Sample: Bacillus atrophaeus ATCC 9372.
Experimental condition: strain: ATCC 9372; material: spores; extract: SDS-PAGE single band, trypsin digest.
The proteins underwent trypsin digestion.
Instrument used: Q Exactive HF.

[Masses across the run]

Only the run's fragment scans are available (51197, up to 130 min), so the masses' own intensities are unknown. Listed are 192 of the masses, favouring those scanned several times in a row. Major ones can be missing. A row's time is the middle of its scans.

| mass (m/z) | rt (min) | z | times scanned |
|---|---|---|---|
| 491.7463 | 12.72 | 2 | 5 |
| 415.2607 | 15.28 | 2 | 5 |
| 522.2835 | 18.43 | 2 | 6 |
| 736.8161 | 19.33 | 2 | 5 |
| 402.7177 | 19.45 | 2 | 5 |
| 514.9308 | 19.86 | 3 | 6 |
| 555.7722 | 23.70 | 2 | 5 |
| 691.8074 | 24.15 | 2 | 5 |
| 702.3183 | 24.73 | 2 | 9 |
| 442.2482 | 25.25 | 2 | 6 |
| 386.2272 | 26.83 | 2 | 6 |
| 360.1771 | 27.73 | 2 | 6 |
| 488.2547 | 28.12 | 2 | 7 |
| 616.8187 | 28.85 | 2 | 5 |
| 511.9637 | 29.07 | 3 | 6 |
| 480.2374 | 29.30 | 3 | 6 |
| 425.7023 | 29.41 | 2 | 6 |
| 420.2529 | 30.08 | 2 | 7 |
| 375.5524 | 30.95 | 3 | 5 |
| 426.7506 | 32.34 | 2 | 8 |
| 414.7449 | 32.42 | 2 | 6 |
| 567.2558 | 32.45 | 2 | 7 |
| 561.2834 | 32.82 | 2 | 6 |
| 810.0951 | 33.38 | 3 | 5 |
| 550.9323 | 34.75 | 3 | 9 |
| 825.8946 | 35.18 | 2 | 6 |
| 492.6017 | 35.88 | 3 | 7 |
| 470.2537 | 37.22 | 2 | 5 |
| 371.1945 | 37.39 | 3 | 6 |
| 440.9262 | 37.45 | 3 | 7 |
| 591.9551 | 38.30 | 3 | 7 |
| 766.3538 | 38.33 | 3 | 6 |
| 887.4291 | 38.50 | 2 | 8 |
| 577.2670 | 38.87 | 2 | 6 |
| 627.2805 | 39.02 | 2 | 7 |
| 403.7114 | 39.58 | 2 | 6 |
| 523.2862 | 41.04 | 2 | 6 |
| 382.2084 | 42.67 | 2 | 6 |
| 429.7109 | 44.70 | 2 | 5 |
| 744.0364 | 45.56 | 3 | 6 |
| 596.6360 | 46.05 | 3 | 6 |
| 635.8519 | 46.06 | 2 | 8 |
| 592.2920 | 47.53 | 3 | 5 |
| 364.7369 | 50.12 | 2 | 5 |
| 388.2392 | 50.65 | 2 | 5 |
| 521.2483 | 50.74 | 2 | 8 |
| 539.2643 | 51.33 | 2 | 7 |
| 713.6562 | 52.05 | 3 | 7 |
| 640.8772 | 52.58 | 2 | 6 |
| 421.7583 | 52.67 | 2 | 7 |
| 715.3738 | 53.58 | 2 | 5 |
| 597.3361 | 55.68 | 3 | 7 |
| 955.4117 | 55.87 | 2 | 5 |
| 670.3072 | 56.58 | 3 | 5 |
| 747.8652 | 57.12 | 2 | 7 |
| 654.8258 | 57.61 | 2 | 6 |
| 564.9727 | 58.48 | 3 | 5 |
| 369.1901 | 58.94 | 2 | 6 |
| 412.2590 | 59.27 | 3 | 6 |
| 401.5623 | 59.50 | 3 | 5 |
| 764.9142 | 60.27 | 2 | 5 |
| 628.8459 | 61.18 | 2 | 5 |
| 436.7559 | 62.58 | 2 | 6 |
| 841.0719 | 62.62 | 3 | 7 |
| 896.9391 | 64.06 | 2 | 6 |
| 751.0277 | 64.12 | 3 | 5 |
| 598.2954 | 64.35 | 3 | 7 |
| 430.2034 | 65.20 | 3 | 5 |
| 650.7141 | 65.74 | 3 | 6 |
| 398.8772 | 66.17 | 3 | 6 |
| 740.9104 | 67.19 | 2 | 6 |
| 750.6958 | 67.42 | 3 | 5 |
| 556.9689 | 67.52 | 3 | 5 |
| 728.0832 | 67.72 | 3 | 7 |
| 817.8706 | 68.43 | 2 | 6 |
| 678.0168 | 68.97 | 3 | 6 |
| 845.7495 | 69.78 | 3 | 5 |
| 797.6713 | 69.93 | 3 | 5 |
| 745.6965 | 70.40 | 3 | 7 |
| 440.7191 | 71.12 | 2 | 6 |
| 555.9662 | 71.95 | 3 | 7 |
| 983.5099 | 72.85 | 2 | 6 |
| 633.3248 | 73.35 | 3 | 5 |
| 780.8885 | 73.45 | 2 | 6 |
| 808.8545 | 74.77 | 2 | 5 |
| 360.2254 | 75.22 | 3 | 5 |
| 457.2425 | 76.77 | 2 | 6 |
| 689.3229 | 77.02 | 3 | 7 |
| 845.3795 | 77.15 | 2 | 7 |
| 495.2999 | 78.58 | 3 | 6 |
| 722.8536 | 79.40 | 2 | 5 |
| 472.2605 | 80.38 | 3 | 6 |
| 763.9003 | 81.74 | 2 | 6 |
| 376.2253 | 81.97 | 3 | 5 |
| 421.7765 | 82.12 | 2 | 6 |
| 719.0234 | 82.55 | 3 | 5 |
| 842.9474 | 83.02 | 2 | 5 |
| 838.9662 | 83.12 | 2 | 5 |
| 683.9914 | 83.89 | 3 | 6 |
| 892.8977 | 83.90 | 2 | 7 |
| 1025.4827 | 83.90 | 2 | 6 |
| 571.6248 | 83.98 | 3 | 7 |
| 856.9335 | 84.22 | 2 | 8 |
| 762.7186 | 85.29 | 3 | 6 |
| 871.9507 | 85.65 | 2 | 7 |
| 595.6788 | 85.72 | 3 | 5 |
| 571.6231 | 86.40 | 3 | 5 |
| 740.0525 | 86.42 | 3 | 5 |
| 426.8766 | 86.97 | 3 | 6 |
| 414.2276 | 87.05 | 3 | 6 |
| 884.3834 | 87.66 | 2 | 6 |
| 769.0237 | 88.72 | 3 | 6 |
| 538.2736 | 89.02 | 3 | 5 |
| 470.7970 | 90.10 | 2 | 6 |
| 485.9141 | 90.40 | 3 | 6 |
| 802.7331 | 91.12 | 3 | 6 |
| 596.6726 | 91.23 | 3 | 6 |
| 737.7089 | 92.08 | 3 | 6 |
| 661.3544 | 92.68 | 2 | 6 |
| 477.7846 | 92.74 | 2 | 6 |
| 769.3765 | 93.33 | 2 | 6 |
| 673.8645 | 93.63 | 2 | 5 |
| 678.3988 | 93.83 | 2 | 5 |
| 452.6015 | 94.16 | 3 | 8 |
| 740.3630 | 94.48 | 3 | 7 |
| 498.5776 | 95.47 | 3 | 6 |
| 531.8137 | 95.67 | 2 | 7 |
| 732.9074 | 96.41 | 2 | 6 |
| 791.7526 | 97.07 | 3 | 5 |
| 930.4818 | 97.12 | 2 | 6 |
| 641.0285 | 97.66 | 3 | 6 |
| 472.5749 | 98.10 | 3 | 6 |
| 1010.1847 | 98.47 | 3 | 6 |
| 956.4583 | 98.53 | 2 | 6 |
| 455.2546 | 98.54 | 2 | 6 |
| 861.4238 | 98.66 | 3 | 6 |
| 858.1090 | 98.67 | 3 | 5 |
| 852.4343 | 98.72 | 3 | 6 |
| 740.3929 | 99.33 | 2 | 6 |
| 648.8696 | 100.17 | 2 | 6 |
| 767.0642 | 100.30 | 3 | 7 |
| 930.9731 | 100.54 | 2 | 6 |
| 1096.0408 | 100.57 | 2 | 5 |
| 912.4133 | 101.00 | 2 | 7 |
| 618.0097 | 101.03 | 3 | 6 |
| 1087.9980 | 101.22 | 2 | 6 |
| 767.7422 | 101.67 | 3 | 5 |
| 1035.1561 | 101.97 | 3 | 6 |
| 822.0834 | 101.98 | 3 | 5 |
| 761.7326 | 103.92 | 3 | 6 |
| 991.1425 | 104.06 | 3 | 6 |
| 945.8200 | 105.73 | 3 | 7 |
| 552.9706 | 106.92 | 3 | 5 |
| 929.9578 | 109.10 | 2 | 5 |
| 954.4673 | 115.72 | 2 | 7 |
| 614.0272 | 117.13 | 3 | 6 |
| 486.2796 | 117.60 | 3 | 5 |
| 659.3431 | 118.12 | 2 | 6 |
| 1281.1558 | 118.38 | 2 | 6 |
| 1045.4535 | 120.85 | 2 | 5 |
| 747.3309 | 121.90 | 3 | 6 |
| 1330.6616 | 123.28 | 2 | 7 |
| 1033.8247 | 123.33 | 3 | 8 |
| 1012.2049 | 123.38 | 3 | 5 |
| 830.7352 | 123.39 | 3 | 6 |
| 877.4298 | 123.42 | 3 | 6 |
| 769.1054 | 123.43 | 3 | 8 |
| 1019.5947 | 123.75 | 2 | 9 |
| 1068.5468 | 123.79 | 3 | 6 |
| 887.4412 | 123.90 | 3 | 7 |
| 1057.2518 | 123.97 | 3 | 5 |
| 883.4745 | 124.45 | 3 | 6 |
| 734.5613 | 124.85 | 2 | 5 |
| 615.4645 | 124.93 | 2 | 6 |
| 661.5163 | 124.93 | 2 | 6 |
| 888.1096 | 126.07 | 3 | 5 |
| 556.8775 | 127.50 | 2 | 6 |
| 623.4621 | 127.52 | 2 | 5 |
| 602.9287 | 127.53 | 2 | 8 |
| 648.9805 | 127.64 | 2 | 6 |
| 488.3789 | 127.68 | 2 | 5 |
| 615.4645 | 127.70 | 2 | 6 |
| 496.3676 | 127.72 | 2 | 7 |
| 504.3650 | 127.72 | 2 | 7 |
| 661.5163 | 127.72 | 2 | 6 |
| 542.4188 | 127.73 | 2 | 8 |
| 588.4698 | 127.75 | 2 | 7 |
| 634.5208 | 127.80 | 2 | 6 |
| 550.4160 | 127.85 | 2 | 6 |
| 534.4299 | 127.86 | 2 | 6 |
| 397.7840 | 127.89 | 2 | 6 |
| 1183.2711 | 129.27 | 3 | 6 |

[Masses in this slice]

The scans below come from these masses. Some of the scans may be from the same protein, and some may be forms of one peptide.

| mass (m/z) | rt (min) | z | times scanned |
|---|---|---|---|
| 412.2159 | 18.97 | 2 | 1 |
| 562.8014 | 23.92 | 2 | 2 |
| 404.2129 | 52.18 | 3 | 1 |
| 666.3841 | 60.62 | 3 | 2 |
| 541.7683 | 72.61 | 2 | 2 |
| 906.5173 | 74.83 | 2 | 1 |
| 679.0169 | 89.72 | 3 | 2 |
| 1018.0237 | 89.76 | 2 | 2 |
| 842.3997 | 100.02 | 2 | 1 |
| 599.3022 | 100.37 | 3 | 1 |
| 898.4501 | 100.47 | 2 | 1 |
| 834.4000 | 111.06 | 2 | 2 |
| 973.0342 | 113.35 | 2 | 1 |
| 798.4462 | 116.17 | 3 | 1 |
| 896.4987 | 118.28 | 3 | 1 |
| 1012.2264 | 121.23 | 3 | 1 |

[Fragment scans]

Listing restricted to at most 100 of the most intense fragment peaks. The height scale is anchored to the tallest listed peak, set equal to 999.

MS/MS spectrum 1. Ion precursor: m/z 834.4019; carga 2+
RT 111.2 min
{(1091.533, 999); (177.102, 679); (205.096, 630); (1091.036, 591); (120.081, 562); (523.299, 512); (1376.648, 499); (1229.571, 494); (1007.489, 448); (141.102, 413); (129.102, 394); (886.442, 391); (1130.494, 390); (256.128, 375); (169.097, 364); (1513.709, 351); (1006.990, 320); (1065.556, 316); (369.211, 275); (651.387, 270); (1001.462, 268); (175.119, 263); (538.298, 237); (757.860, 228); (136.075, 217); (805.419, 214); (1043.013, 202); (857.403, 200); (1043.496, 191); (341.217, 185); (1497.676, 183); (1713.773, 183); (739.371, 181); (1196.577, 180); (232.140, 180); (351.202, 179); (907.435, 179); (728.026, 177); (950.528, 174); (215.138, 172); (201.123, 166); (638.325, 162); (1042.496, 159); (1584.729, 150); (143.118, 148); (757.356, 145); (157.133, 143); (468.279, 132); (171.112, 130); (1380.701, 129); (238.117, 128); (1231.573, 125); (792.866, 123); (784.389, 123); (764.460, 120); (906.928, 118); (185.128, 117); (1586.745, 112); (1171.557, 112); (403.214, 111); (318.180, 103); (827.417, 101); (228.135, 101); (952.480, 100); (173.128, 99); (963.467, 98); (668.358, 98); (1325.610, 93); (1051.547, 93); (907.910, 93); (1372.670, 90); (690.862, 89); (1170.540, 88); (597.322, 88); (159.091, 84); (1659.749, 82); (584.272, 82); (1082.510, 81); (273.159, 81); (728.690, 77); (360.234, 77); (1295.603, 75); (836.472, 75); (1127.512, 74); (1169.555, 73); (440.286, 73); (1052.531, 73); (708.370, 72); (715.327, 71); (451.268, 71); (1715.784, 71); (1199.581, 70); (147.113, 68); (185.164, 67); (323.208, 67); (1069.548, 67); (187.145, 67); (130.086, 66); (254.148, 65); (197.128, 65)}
Candidate sequences: {"VAGDEMDDAIISYIR": "high"}
Source protein: Cell shape-determining protein MreB (mreB, A0ABN3ZG78)
Assignments: 1130.49 -> b11+; 1065.56 -> y9+; 651.39 -> y5+; 175.12 -> y1+; 538.30 -> y4+; 136.08 -> imm. Y; 1497.68 -> y13+; 1196.58 -> y10+; 950.53 -> y8+; 143.12 -> a2+; 171.11 -> b2+; 764.46 -> y6+; 228.14 -> b3+; 451.27 -> y3+
Further peaks fit a co-eluting peptide: GFIPASLVEAHFVEDFTDYKGR [z=3] - 205.10 -> b2+; 232.14 -> y2+; 318.18 -> b3+; 360.23 -> y3+; 523.30 -> y4+; 638.33 -> y5+; 739.37 -> y6+; 886.44 -> y7+; 1001.46 -> y8+; 1229.57 -> y10+; 1376.65 -> y11+; 1513.71 -> y12+; 1713.77 -> y14+

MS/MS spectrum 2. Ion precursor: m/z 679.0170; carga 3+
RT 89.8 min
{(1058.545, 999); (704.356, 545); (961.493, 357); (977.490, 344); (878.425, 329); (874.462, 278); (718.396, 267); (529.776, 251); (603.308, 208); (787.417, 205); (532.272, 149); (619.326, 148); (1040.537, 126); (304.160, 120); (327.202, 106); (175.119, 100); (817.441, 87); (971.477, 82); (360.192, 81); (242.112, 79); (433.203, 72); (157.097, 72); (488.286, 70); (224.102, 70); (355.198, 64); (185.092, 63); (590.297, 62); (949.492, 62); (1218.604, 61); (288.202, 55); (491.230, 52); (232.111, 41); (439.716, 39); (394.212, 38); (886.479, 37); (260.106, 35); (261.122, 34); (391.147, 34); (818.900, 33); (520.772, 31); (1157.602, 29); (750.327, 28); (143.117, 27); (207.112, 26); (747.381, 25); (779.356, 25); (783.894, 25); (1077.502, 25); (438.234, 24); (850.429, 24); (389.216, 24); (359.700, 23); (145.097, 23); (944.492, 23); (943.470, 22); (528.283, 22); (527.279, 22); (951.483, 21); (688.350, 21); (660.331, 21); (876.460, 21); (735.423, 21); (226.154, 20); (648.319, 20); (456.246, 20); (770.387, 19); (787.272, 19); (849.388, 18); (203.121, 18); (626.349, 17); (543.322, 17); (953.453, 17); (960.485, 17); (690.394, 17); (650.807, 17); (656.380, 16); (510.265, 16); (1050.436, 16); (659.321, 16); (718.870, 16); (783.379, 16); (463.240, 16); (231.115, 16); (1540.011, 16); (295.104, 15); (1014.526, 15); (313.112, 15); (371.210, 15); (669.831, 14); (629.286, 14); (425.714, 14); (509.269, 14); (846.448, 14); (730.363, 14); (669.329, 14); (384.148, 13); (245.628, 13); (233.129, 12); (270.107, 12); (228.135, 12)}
Candidate sequences: {"KPYVMVC(cam)VPSGITAVEER": "very high"}
Source protein: Cell shape-determining protein MreB (mreB, A0ABN3ZG78)
Assignments: 1058.55 -> y10+; 704.36 -> y6+; 961.49 -> y9+; 977.49 -> b8+; 878.43 -> b7+; 874.46 -> y8+; 718.40 -> b6+; 529.78 -> y10++; 603.31 -> y5+; 532.27 -> y4+; 619.33 -> b5+; 1040.54 -> y10-H2O+; 304.16 -> y2+; 175.12 -> y1+; 817.44 -> y7+; 360.19 -> int PYV; 242.11 -> int PSG; 433.20 -> y3+; 157.10 -> int PS-CO; 488.29 -> b4+; 224.10 -> int PSG-H2O; 355.20 -> int PSGI; 185.09 -> int PS; 590.30 -> int PYVMV; 949.49 -> a8+; 1218.60 -> b11+; 491.23 -> int PYVM; 232.11 -> int VC(cam)-CO; 439.72 -> b7++; 260.11 -> int VC(cam); 261.12 -> int PY; 391.15 -> int MVC(cam); 520.77 -> y10-H2O++; 750.33 -> int PYVMVC(cam); 850.43 -> a7+; 389.22 -> b3+; 359.70 -> b6++; 527.28 -> int PSGITA; 226.15 -> b2+; 456.25 -> int PSGIT; 203.12 -> int VM-CO; 690.39 -> a6+; 650.81 -> y12-NH3++; 659.32 -> y12++; 231.12 -> int VM; 371.21 -> b3-H2O+; 233.13 -> int PY-CO

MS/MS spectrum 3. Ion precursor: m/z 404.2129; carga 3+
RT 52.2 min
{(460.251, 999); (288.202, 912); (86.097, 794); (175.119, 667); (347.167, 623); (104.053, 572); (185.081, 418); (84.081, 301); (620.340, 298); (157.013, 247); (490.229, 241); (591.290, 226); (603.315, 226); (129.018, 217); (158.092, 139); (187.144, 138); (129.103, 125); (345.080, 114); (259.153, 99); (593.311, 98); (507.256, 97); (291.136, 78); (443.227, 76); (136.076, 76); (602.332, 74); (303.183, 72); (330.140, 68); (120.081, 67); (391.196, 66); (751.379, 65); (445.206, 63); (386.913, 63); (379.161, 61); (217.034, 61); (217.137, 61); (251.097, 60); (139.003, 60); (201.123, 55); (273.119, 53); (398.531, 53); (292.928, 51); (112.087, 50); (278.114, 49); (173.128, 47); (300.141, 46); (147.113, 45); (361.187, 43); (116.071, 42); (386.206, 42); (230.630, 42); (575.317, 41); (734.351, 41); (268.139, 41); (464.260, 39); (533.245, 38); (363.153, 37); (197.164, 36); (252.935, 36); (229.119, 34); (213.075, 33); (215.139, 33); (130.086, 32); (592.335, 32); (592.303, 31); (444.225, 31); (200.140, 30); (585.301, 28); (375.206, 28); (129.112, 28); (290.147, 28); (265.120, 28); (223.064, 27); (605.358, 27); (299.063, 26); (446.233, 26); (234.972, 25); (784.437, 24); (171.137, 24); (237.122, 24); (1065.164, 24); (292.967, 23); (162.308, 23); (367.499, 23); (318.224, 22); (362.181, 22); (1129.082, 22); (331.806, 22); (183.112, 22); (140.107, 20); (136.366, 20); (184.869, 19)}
Candidate sequences: {"KTYNLMIGDR": "very high"}
Source protein: Cell shape-determining protein MreB (mreB, A0ABN3ZG78)
Assignments: 460.25 -> y4+; 86.10 -> imm. L/I; 175.12 -> y1+; 347.17 -> y3+; 104.05 -> imm. M; 84.08 -> imm. K-NH3; 620.34 -> b5+; 490.23 -> b4-NH3+; 591.29 -> y5+; 603.32 -> b5-NH3+; 158.09 -> y1-NH3+; 507.26 -> b4+; 443.23 -> y4-NH3+; 136.08 -> imm. Y; 602.33 -> b5-H2O+; 330.14 -> y3-NH3+; 391.20 -> int YNL; 751.38 -> b6+; 379.16 -> int TYN; 273.12 -> y2-NH3+; 112.09 -> imm. R-NH3; 278.11 -> int YN; 230.63 -> y4++; 734.35 -> b6-NH3+; 375.21 -> b3-H2O+; 129.11 -> imm. R; 290.15 -> y2+; 265.12 -> int TY; 237.12 -> int TY-CO

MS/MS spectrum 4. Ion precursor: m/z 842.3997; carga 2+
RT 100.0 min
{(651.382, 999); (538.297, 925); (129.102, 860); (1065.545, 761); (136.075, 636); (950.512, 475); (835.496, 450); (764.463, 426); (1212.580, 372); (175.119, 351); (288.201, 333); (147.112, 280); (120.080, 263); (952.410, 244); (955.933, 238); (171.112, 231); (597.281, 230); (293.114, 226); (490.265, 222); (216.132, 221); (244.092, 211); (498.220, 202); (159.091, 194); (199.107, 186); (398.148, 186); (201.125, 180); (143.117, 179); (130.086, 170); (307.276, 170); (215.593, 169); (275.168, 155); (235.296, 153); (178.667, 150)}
Compared with scan 1, the neutral mass is about 16.00 Da heavier. The peaks in common include scan 1's b2+, y1+, y4+, y5+, y6+, y8+ and y9+. Shifted by that mass: scan 1's y10+ to 1212.58.
Candidate sequences: {"VAGDEM(ox)DDAIISYIR": "very high"}
Source protein: Cell shape-determining protein MreB (mreB, A0ABN3ZG78)
Assignments: 651.38 -> y5+; 538.30 -> y4+; 1065.55 -> y9+; 136.08 -> imm. Y; 950.51 -> y8+; 835.50 -> y7+; 764.46 -> y6+; 1212.58 -> y10+; 175.12 -> y1+; 288.20 -> y2+; 171.11 -> b2+; 244.09 -> int AGD; 143.12 -> a2+

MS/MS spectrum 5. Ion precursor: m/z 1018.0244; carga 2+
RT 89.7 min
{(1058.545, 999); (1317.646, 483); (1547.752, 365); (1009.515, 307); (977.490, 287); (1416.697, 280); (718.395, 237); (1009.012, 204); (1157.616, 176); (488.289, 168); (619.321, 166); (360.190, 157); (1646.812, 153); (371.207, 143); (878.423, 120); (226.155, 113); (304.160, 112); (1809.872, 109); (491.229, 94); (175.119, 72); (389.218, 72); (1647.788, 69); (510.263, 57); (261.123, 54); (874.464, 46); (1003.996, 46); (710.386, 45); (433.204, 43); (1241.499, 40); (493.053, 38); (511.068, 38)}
Same neutral mass as scan 2, at another charge and at about the same time. Recurring here: scan 2's b6+, b7+, b8+, y1+, y2+, y3+, y8+ and y10+.
Candidate sequences: {"KPYVMVC(cam)VPSGITAVEER": "very high"}
Source protein: Cell shape-determining protein MreB (mreB, A0ABN3ZG78)
Assignments: 1058.55 -> y10+; 1317.65 -> y12+; 1547.75 -> y14+; 1009.52 -> precursor-NH3++; 977.49 -> b8+; 1416.70 -> y13+; 718.40 -> b6+; 1009.01 -> precursor-H2O++; 1157.62 -> y11+; 488.29 -> b4+; 619.32 -> b5+; 360.19 -> int PYV; 1646.81 -> y15+; 371.21 -> b3-H2O+; 878.42 -> b7+; 226.16 -> b2+; 304.16 -> y2+; 1809.87 -> y16+; 491.23 -> int PYVM; 175.12 -> y1+; 389.22 -> b3+; 261.12 -> int PY; 874.46 -> y8+; 433.20 -> y3+

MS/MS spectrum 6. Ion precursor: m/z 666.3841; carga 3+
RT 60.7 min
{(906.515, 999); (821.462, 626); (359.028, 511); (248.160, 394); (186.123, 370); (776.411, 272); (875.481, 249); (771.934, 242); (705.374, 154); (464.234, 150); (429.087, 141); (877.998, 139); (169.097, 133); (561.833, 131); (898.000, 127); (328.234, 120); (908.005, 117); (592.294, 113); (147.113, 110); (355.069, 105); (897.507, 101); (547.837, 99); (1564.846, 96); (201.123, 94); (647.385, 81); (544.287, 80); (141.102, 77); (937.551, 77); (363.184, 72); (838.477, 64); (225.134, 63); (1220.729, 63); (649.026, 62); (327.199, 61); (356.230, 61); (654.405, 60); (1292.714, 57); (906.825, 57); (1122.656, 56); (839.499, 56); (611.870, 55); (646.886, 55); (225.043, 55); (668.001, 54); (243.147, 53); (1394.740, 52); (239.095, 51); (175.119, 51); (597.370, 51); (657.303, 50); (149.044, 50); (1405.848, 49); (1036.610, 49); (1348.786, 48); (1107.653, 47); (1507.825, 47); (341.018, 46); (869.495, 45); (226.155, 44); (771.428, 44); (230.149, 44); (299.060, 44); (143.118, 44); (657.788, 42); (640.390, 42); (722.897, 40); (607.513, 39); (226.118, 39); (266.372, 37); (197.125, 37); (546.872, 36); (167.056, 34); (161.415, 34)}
Candidate sequences: {"GKGIVVREPSVVALQTDTK": "very high"}
Source protein: Cell shape-determining protein MreB (mreB, A0ABN3ZG78)
Assignments: 906.52 -> y17++; 821.46 -> y15++; 248.16 -> y2+; 186.12 -> b2+; 776.41 -> y7+; 875.48 -> y8+; 771.93 -> y14++; 705.37 -> y6+; 464.23 -> y4+; 878.00 -> y16++; 169.10 -> b2-NH3+; 561.83 -> b11++; 898.00 -> y17-NH3++; 328.23 -> a4+; 592.29 -> y5+; 147.11 -> y1+; 897.51 -> y17-H2O++; 647.39 -> b13++ 13C; 363.18 -> y3+; 225.13 -> b3-H2O+; 356.23 -> b4+; 1122.66 -> b11+; 839.50 -> b8+; 646.89 -> b13++; 243.15 -> b3+; 1405.85 -> b14+; 869.50 -> y16-NH3++; 230.15 -> y2-H2O+; 226.12 -> b3-NH3+

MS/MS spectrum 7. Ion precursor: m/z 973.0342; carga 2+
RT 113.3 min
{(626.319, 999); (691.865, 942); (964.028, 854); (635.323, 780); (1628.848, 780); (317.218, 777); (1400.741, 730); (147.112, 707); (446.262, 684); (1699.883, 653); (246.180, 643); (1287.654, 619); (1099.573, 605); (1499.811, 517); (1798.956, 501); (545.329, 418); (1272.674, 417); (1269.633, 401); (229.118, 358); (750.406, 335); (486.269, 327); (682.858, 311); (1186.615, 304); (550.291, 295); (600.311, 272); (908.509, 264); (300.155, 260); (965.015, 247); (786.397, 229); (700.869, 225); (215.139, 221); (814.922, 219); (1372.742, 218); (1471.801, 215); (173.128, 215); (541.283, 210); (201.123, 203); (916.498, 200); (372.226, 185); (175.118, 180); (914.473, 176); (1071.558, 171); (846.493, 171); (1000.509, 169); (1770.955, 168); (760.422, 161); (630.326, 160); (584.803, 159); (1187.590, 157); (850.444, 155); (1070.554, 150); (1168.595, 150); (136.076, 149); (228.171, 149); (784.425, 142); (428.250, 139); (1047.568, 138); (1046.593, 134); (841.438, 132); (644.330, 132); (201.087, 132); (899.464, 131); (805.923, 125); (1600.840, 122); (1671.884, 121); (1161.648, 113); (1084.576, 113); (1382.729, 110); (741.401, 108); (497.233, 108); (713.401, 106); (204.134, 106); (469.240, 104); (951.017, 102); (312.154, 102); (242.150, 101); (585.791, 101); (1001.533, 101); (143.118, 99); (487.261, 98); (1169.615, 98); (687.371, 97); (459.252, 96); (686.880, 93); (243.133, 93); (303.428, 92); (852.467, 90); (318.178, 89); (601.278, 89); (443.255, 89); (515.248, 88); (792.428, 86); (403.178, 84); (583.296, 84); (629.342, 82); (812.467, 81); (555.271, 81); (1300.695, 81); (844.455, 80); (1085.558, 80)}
Candidate sequences: {"EISNALRDTVSTIVEAVK": "very high"}
Source protein: Cell shape-determining protein MreB (mreB, A0ABN3ZG78)
Assignments: 691.87 -> b13-H2O++; 964.03 -> precursor-H2O++; 635.32 -> b12-H2O++; 1628.85 -> b15+; 317.22 -> y3+; 1400.74 -> b13+; 147.11 -> y1+; 446.26 -> y4+; 1699.88 -> b16+; 246.18 -> y2+; 1287.65 -> b12+; 1099.57 -> b10+; 1499.81 -> b14+; 1798.96 -> b17+; 545.33 -> y5+; 1269.63 -> b12-H2O+; 229.12 -> int VE; 750.41 -> b14++; 486.27 -> int LRDT; 1186.62 -> b11+; 550.29 -> b10++; 908.51 -> y17++; 300.16 -> int VEA; 700.87 -> b13++; 215.14 -> a2+; 814.92 -> b15++; 1372.74 -> a13+; 1471.80 -> a14+; 173.13 -> int IS-CO; 541.28 -> b10-H2O++; 201.12 -> int IS; 846.49 -> y8+; 1000.51 -> b9+; 1770.96 -> a17+; 584.80 -> b11-H2O++; 850.44 -> b16++; 1168.60 -> b11-H2O+; 228.17 -> y2-H2O+; 784.43 -> b7+; 428.25 -> y4-H2O+; 1046.59 -> y10+; 841.44 -> b16-H2O++; 644.33 -> b12++; 201.09 -> int EA; 899.46 -> b8+; 805.92 -> b15-H2O++; 1671.88 -> a16+; 1161.65 -> y11+; 1382.73 -> b13-H2O+; 741.40 -> b14-H2O++; 497.23 -> b5-H2O+; 312.15 -> b3-H2O+; 243.13 -> b2+; 515.25 -> b5+; 1300.70 -> y12-NH3+

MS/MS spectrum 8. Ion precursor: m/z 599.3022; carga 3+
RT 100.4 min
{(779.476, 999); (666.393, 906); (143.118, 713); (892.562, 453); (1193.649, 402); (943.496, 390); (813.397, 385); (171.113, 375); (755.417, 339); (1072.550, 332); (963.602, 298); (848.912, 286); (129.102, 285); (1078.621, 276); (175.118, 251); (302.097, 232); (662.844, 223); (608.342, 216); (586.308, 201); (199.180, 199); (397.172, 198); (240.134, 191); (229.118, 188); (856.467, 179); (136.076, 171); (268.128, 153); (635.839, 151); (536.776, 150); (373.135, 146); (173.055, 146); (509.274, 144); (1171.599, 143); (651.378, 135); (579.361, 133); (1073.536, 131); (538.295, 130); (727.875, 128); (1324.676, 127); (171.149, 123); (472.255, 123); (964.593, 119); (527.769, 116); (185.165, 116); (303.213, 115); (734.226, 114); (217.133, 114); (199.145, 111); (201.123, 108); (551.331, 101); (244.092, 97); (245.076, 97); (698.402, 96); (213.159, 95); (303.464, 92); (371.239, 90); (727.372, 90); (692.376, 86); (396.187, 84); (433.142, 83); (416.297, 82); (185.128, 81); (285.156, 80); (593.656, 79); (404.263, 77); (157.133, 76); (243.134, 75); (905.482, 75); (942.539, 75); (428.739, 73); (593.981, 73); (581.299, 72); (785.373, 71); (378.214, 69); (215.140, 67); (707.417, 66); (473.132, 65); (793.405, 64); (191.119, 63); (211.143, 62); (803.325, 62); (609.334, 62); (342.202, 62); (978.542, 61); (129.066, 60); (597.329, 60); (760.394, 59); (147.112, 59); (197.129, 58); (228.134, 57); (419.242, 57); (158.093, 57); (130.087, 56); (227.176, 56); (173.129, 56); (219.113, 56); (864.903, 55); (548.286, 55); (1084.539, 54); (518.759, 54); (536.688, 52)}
Against scan 1, the neutral mass is about 128.10 Da heavier. The peaks in common include scan 1's b2+ and b3+. Shifted by that mass: that scan's y1+ to 303.21 (y2+ here), y3+ to 579.36 (y4+ here), y4+ to 666.39 (y5+ here), y5+ to 779.48 (y6+ here), y6+ to 892.56 (y7+ here).
Candidate sequences: {"VAGDEMDDAIISYIRK": "very high"}
Source protein: Cell shape-determining protein MreB (mreB, A0ABN3ZG78)
Assignments: 779.48 -> y6+; 666.39 -> y5+; 143.12 -> a2+; 892.56 -> y7+; 1193.65 -> y10+; 813.40 -> y14++; 171.11 -> b2+; 963.60 -> y8+; 848.91 -> y15++; 129.10 -> y1-H2O+; 1078.62 -> y9+; 302.10 -> int GDE; 662.84 -> y11++; 199.18 -> int II-CO; 136.08 -> imm. Y; 373.14 -> int AGDE; 173.06 -> int GD; 579.36 -> y4+; 727.88 -> y12++ 13C; 1324.68 -> y11+; 303.21 -> y2+; 201.12 -> int IS; 244.09 -> int AGD; 245.08 -> int DE; 727.37 -> y12++; 416.30 -> y3+; 185.13 -> int AI; 157.13 -> int AI-CO; 129.07 -> int AG; 597.33 -> y10++; 147.11 -> y1+; 228.13 -> b3+; 130.09 -> y1-NH3+; 227.18 -> int II; 173.13 -> int IS-CO
Further peaks fit a co-eluting peptide: QGVEIVVESTGFFTKR [z=3] - 175.12 -> y1+; 285.16 -> b3+; 404.26 -> y3+; 551.33 -> y4+; 698.40 -> y5+; 755.42 -> y6+; 856.47 -> y7+; 943.50 -> y8+

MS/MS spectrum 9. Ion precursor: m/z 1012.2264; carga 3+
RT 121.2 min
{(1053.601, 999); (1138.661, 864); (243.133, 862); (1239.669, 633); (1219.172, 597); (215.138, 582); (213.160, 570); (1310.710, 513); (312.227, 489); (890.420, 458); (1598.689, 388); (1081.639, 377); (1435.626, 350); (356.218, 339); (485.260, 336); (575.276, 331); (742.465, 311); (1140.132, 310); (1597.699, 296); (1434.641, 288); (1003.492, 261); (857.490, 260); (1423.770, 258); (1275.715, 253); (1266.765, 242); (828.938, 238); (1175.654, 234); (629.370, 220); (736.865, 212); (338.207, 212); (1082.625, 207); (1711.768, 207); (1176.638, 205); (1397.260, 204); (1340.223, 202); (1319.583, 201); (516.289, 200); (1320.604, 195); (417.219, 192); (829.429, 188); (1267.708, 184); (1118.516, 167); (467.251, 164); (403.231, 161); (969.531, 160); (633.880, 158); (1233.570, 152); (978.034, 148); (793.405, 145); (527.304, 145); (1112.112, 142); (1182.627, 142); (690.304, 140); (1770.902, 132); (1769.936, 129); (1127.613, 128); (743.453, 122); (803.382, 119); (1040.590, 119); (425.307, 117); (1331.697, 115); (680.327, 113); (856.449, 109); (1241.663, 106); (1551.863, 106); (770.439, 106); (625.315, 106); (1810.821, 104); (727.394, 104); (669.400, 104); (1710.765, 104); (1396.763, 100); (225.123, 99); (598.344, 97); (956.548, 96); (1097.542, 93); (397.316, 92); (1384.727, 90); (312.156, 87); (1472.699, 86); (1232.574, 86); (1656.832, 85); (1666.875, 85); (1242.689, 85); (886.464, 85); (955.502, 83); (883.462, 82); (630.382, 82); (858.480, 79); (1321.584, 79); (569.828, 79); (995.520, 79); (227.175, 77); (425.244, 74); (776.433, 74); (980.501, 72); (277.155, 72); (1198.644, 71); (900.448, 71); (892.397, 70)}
Candidate sequences: {"EILELSAGSIIELDKLAGEPVDILVNQR": "very high"}
Source protein: Flagellar motor switch protein FliN (BATR1942_05960, A0ABN3Z8Y2)
Assignments: 1053.60 -> y9+; 243.13 -> b2+; 1239.67 -> y11+; 1219.17 -> y23++; 215.14 -> a2+; 1310.71 -> y12+; 356.22 -> b3+; 485.26 -> b4+; 742.47 -> y6+; 1140.13 -> y21++; 857.49 -> y7+; 1423.77 -> y13+; 1275.72 -> y24++; 1175.65 -> y22++; 629.37 -> y5+; 338.21 -> b3-H2O+; 1397.26 -> y26++ 13C; 1340.22 -> y25++; 516.29 -> y4+; 417.22 -> y3+; 467.25 -> b4-H2O+; 527.30 -> y9++; 1182.63 -> y10+; 1331.70 -> y25-NH3++; 1551.86 -> y14+; 1396.76 -> y26++; 225.12 -> b2-H2O+; 598.34 -> b5+; 956.55 -> y8+; 312.16 -> int PVD; 227.18 -> int IL; 776.43 -> y14++
Further peaks fit a co-eluting peptide: LVVLYDSNDISLDGDLDR [z=2] - 213.16 -> b2+; 312.23 -> b3+; 403.23 -> y3+; 575.28 -> y5+; 690.30 -> y6+; 803.38 -> y7+; 890.42 -> y8+; 1232.57 -> y11+; 1597.70 -> y14+

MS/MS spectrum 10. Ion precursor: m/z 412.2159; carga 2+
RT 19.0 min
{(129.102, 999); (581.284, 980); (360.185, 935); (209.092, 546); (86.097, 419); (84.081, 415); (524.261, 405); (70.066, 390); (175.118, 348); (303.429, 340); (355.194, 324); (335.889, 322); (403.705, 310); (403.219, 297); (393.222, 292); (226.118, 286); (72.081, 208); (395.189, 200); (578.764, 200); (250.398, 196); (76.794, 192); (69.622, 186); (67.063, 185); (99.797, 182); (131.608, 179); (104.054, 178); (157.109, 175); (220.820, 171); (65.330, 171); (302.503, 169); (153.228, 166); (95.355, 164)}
Candidate sequences: {"NKGMFAR": "very high"}
Source protein: Cell shape-determining protein MreB (mreB, A0ABN3ZG78)
Assignments: 581.28 -> y5+; 84.08 -> imm. K-NH3; 524.26 -> y4+; 175.12 -> y1+; 355.19 -> y6++; 393.22 -> y3+; 226.12 -> b2-NH3+; 104.05 -> imm. M

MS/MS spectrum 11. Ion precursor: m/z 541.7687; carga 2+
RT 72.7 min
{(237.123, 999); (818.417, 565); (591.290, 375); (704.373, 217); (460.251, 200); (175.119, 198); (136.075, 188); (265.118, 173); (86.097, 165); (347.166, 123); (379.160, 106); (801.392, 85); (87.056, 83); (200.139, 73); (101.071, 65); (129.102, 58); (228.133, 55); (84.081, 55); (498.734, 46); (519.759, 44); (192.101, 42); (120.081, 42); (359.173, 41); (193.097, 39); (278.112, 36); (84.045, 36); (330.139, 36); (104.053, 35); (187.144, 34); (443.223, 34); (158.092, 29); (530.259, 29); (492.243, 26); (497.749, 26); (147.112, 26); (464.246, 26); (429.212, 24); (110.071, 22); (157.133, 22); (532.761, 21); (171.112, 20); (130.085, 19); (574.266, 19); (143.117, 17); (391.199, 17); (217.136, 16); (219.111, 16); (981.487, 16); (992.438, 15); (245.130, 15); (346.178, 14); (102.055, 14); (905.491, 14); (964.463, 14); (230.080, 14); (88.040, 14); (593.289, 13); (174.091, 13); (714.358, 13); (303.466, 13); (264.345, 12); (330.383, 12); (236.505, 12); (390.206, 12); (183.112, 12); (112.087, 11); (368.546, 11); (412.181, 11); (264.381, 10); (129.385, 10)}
Against scan 3, the neutral mass is about 128.09 Da lighter. The peaks in common include that scan's y1+, y3+, y4+ and y5+. Moved by the same mass: that scan's b4+ to 379.16 (b3+ here), b5+ to 492.24 (b4+ here).
Candidate sequences: {"TYNLMIGDR": "very high"}
Source protein: Cell shape-determining protein MreB (mreB, A0ABN3ZG78)
Assignments: 237.12 -> a2+; 818.42 -> y7+; 591.29 -> y5+; 704.37 -> y6+; 460.25 -> y4+; 175.12 -> y1+; 136.08 -> imm. Y; 265.12 -> b2+; 86.10 -> imm. L/I; 347.17 -> y3+; 379.16 -> b3+; 801.39 -> y7-NH3+; 87.06 -> imm. N; 200.14 -> int NL-CO; 228.13 -> int NL; 359.17 -> int NLM; 278.11 -> int YN; 330.14 -> y3-NH3+; 104.05 -> imm. M; 443.22 -> y4-NH3+; 158.09 -> y1-NH3+; 492.24 -> b4+; 464.25 -> a4+; 532.76 -> precursor-H2O++; 171.11 -> int IG; 574.27 -> y5-NH3+; 143.12 -> int IG-CO; 391.20 -> int YNL; 217.14 -> int LM-CO; 981.49 -> y8+; 245.13 -> int LM; 88.04 -> imm. D; 112.09 -> imm. R-NH3

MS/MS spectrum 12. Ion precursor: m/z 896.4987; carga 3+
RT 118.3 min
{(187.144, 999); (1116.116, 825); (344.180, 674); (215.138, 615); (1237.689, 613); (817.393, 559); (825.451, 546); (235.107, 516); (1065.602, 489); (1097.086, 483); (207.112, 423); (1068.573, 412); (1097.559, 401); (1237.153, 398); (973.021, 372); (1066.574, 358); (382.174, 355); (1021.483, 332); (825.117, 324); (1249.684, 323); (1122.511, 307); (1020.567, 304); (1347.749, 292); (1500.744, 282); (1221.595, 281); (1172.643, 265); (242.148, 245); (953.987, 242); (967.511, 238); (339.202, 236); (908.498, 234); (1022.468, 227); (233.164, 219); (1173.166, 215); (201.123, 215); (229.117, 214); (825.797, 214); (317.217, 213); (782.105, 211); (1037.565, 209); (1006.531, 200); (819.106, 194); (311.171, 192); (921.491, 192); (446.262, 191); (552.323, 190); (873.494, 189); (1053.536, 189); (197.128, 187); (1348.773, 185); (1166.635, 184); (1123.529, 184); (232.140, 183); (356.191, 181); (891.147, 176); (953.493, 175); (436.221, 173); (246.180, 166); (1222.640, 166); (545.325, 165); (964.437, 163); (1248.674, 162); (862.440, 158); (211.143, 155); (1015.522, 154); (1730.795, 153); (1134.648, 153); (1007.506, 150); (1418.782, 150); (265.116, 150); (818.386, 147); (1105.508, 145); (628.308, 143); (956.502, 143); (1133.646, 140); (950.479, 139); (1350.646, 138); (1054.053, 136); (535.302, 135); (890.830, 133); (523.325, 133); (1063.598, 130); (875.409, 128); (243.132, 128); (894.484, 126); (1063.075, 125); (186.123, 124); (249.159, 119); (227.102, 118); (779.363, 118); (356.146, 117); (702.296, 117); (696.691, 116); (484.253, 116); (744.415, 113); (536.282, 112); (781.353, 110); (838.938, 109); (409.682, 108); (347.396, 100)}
Compared with scan 7, the neutral mass is about 742.42 Da heavier. Shared peaks include scan 7's y2+, y3+, y4+, y5+ and y17++. Shifted by that mass, divided by the ion's charge: scan 7's b10++ to 921.49 (b17++ here), b12++ to 1015.52 (b19++ here).
Candidate sequences: {"TIEITGKEISNALRDTVSTIVEAVK": "very high"}
Source protein: Cell shape-determining protein MreB (mreB, A0ABN3ZG78)
Assignments: 187.14 -> a2+; 1116.12 -> y21++; 344.18 -> b3+; 215.14 -> b2+; 825.45 -> y23+++ 13C; 1065.60 -> y20++; 1237.15 -> y23++; 973.02 -> y18++; 825.12 -> y23+++; 1172.64 -> y22++; 908.50 -> y17++; 317.22 -> y3+; 782.11 -> y22+++; 1006.53 -> b19-H2O++; 921.49 -> b17++; 446.26 -> y4+; 197.13 -> b2-H2O+; 246.18 -> y2+; 545.33 -> y5+; 1015.52 -> b19++; 956.50 -> b18-NH3++; 890.83 -> precursor-NH3+++; 1063.08 -> b20-H2O++

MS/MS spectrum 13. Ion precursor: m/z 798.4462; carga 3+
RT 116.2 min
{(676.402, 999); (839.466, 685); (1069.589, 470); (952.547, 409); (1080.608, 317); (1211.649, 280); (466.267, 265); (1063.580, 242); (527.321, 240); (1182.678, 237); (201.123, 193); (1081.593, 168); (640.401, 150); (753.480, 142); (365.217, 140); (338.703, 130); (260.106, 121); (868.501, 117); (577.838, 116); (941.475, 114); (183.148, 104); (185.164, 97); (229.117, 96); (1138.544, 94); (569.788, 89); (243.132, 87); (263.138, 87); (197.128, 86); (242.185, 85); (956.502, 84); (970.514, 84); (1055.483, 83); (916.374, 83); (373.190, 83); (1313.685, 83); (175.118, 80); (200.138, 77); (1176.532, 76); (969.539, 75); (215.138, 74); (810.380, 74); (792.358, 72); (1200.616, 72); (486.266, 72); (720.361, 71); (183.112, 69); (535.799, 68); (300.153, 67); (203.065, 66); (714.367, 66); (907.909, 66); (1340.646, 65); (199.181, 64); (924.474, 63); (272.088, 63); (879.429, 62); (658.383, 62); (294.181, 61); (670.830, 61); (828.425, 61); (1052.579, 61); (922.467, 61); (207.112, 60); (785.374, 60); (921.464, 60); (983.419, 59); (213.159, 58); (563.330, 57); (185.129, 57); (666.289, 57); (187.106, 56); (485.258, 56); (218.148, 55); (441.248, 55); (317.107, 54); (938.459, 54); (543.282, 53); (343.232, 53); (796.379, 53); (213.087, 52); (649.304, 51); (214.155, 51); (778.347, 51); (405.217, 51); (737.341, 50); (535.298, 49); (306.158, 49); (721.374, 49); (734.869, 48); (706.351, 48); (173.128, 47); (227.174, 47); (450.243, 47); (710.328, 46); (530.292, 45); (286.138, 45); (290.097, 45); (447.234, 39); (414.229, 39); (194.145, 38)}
Candidate sequences: {"LKVGELIDSNIMQLYPITFAK": "very high"}
Source protein: Flagellar motor switch protein FliN (BATR1942_05960, A0ABN3Z8Y2)
Assignments: 676.40 -> y6+; 839.47 -> y7+; 1069.59 -> b10+; 952.55 -> y8+; 1080.61 -> y9+; 1211.65 -> y10+; 466.27 -> y4+; 1063.58 -> y9-NH3+; 527.32 -> b5+; 1182.68 -> b11+; 201.12 -> y2-NH3+; 640.40 -> b6+; 753.48 -> b7+; 365.22 -> y3+; 338.70 -> y6++; 260.11 -> int MQ; 868.50 -> b8+; 229.12 -> int ID; 243.13 -> int EL; 197.13 -> int IT-H2O; 242.19 -> b2+; 373.19 -> int IMQ; 200.14 -> y2-H2O+; 215.14 -> int IT; 183.11 -> y3++; 300.15 -> int GEL; 203.07 -> int DS; 199.18 -> int LI-CO; 658.38 -> y6-H2O+; 218.15 -> y2+; 317.11 -> int DSN; 535.30 -> b10++; 227.17 -> int LI; 286.14 -> int VGE

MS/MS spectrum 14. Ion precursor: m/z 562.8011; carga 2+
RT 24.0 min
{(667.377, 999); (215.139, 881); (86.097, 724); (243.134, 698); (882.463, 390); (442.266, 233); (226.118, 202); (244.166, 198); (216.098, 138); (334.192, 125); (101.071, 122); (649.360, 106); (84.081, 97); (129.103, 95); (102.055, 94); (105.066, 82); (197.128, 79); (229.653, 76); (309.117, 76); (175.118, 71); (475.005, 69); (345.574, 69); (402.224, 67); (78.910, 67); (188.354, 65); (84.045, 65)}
Candidate sequences: {"LESQPQPTPK": "high"}
Source protein: Flagellar motor switch protein FliN (BATR1942_05960, A0ABN3Z8Y2)
Assignments: 667.38 -> y6+; 215.14 -> a2+; 86.10 -> imm. L/I; 243.13 -> b2+; 882.46 -> y8+; 442.27 -> y4+; 226.12 -> int QP; 244.17 -> y2+; 216.10 -> int SQ; 334.19 -> y6++; 101.07 -> imm. Q; 649.36 -> y6-H2O+; 84.08 -> imm. K-NH3; 129.10 -> y1-H2O+; 102.06 -> imm. E; 84.05 -> imm. E-H2O

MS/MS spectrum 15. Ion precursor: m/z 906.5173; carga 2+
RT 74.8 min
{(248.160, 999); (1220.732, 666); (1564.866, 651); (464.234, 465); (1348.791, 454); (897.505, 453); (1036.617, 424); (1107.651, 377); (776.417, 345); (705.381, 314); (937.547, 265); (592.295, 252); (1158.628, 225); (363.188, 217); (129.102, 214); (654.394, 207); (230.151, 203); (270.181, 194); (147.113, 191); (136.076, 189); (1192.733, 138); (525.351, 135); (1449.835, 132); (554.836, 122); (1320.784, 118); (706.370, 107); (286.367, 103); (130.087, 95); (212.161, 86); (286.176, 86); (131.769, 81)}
Against scan 6, the neutral mass is about 185.11 Da lighter. Recurring here: that scan's y1+, y2+, y3+, y4+, y5+, y6+ and y7+. Moved by the same mass: that scan's b8+ to 654.39 (b6+ here), b11+ to 937.55 (b9+ here), b14+ to 1220.73 (b12+ here).
Candidate sequences: {"GIVVREPSVVALQTDTK": "very high"}
Source protein: Cell shape-determining protein MreB (mreB, A0ABN3ZG78)
Assignments: 248.16 -> y2+; 1220.73 -> b12+; 1564.87 -> b15+; 464.23 -> y4+; 1348.79 -> b13+; 897.51 -> precursor-H2O++; 1036.62 -> b10+; 1107.65 -> b11+; 776.42 -> y7+; 705.38 -> y6+; 937.55 -> b9+; 592.30 -> y5+; 1158.63 -> y11+; 363.19 -> y3+; 129.10 -> y1-H2O+; 654.39 -> b6+; 230.15 -> y2-H2O+; 270.18 -> b3+; 147.11 -> y1+; 1192.73 -> a12+; 525.35 -> b5+; 1449.84 -> b14+; 130.09 -> y1-NH3+; 286.18 -> int SVV

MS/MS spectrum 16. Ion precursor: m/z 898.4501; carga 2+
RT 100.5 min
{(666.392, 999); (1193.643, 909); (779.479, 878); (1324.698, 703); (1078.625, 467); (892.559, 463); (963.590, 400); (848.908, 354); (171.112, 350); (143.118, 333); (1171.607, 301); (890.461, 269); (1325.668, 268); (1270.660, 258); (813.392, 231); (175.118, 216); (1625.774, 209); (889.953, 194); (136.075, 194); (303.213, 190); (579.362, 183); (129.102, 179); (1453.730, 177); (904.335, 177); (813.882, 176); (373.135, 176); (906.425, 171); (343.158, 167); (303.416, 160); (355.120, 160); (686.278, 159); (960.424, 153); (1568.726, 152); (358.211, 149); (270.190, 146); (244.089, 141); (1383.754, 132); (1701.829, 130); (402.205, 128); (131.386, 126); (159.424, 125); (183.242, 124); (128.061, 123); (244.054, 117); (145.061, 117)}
The same neutral mass as scan 8, in a different charge state and at about the same time. Shared peaks include scan 8's y6+, y7+, y8+, y9+, y10+, y11+, y14++ and y15++.
Candidate sequences: {"VAGDEMDDAIISYIRK": "very high"}
Source protein: Cell shape-determining protein MreB (mreB, A0ABN3ZG78)
Assignments: 666.39 -> y5+; 1193.64 -> y10+; 779.48 -> y6+; 1324.70 -> y11+; 1078.63 -> y9+; 892.56 -> y7+; 963.59 -> y8+; 848.91 -> y15++; 171.11 -> b2+; 143.12 -> a2+; 813.39 -> y14++; 1625.77 -> y14+; 136.08 -> imm. Y; 303.21 -> y2+; 579.36 -> y4+; 129.10 -> y1-H2O+; 1453.73 -> y12+; 904.34 -> b9+; 373.14 -> int AGDE; 343.16 -> b4+; 270.19 -> int IR

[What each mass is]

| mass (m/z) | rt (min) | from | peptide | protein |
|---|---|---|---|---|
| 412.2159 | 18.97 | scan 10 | NKGMFAR | mreB |
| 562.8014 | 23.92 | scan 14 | LESQPQPTPK | Flagellar motor switch protein FliN (A0ABN3Z8Y2) |
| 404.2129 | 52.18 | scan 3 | KTYNLMIGDR | mreB |
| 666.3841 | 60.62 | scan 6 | GKGIVVREPSVVALQTDTK | mreB |
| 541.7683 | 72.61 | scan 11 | TYNLMIGDR | mreB |
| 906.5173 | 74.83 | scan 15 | GIVVREPSVVALQTDTK | mreB |
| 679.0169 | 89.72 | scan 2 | KPYVMVC(cam)VPSGITAVEER | mreB |
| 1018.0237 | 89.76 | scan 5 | KPYVMVC(cam)VPSGITAVEER | mreB |
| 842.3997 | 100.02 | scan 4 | VAGDEM(ox)DDAIISYIR | mreB |
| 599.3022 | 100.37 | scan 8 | VAGDEMDDAIISYIRK | mreB |
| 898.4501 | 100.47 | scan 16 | VAGDEMDDAIISYIRK | mreB |
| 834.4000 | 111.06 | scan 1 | VAGDEMDDAIISYIR | mreB |
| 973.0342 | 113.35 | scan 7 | EISNALRDTVSTIVEAVK | mreB |
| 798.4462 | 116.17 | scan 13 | LKVGELIDSNIMQLYPITFAK | Flagellar motor switch protein FliN (A0ABN3Z8Y2) |
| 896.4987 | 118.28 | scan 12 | TIEITGKEISNALRDTVSTIVEAVK | mreB |
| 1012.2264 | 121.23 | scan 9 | EILELSAGSIIELDKLAGEPVDILVNQR | Flagellar motor switch protein FliN (A0ABN3Z8Y2) |

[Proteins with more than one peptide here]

- Scans 1, 2, 3, 4, 5, 6, 7, 8, 10, 11, 12, 15 and 16: 10 peptides of Cell shape-determining protein MreB (mreB, A0ABN3ZG78). These scans cover residues 24-42, 93-117, 182-206 and 241-265 of its 337 residues.
- Scans 9, 13 and 14: 3 peptides of Flagellar motor switch protein FliN (BATR1942_05960, A0ABN3Z8Y2). These scans cover residues 196-216, 254-263 and 320-347 of its 379 residues.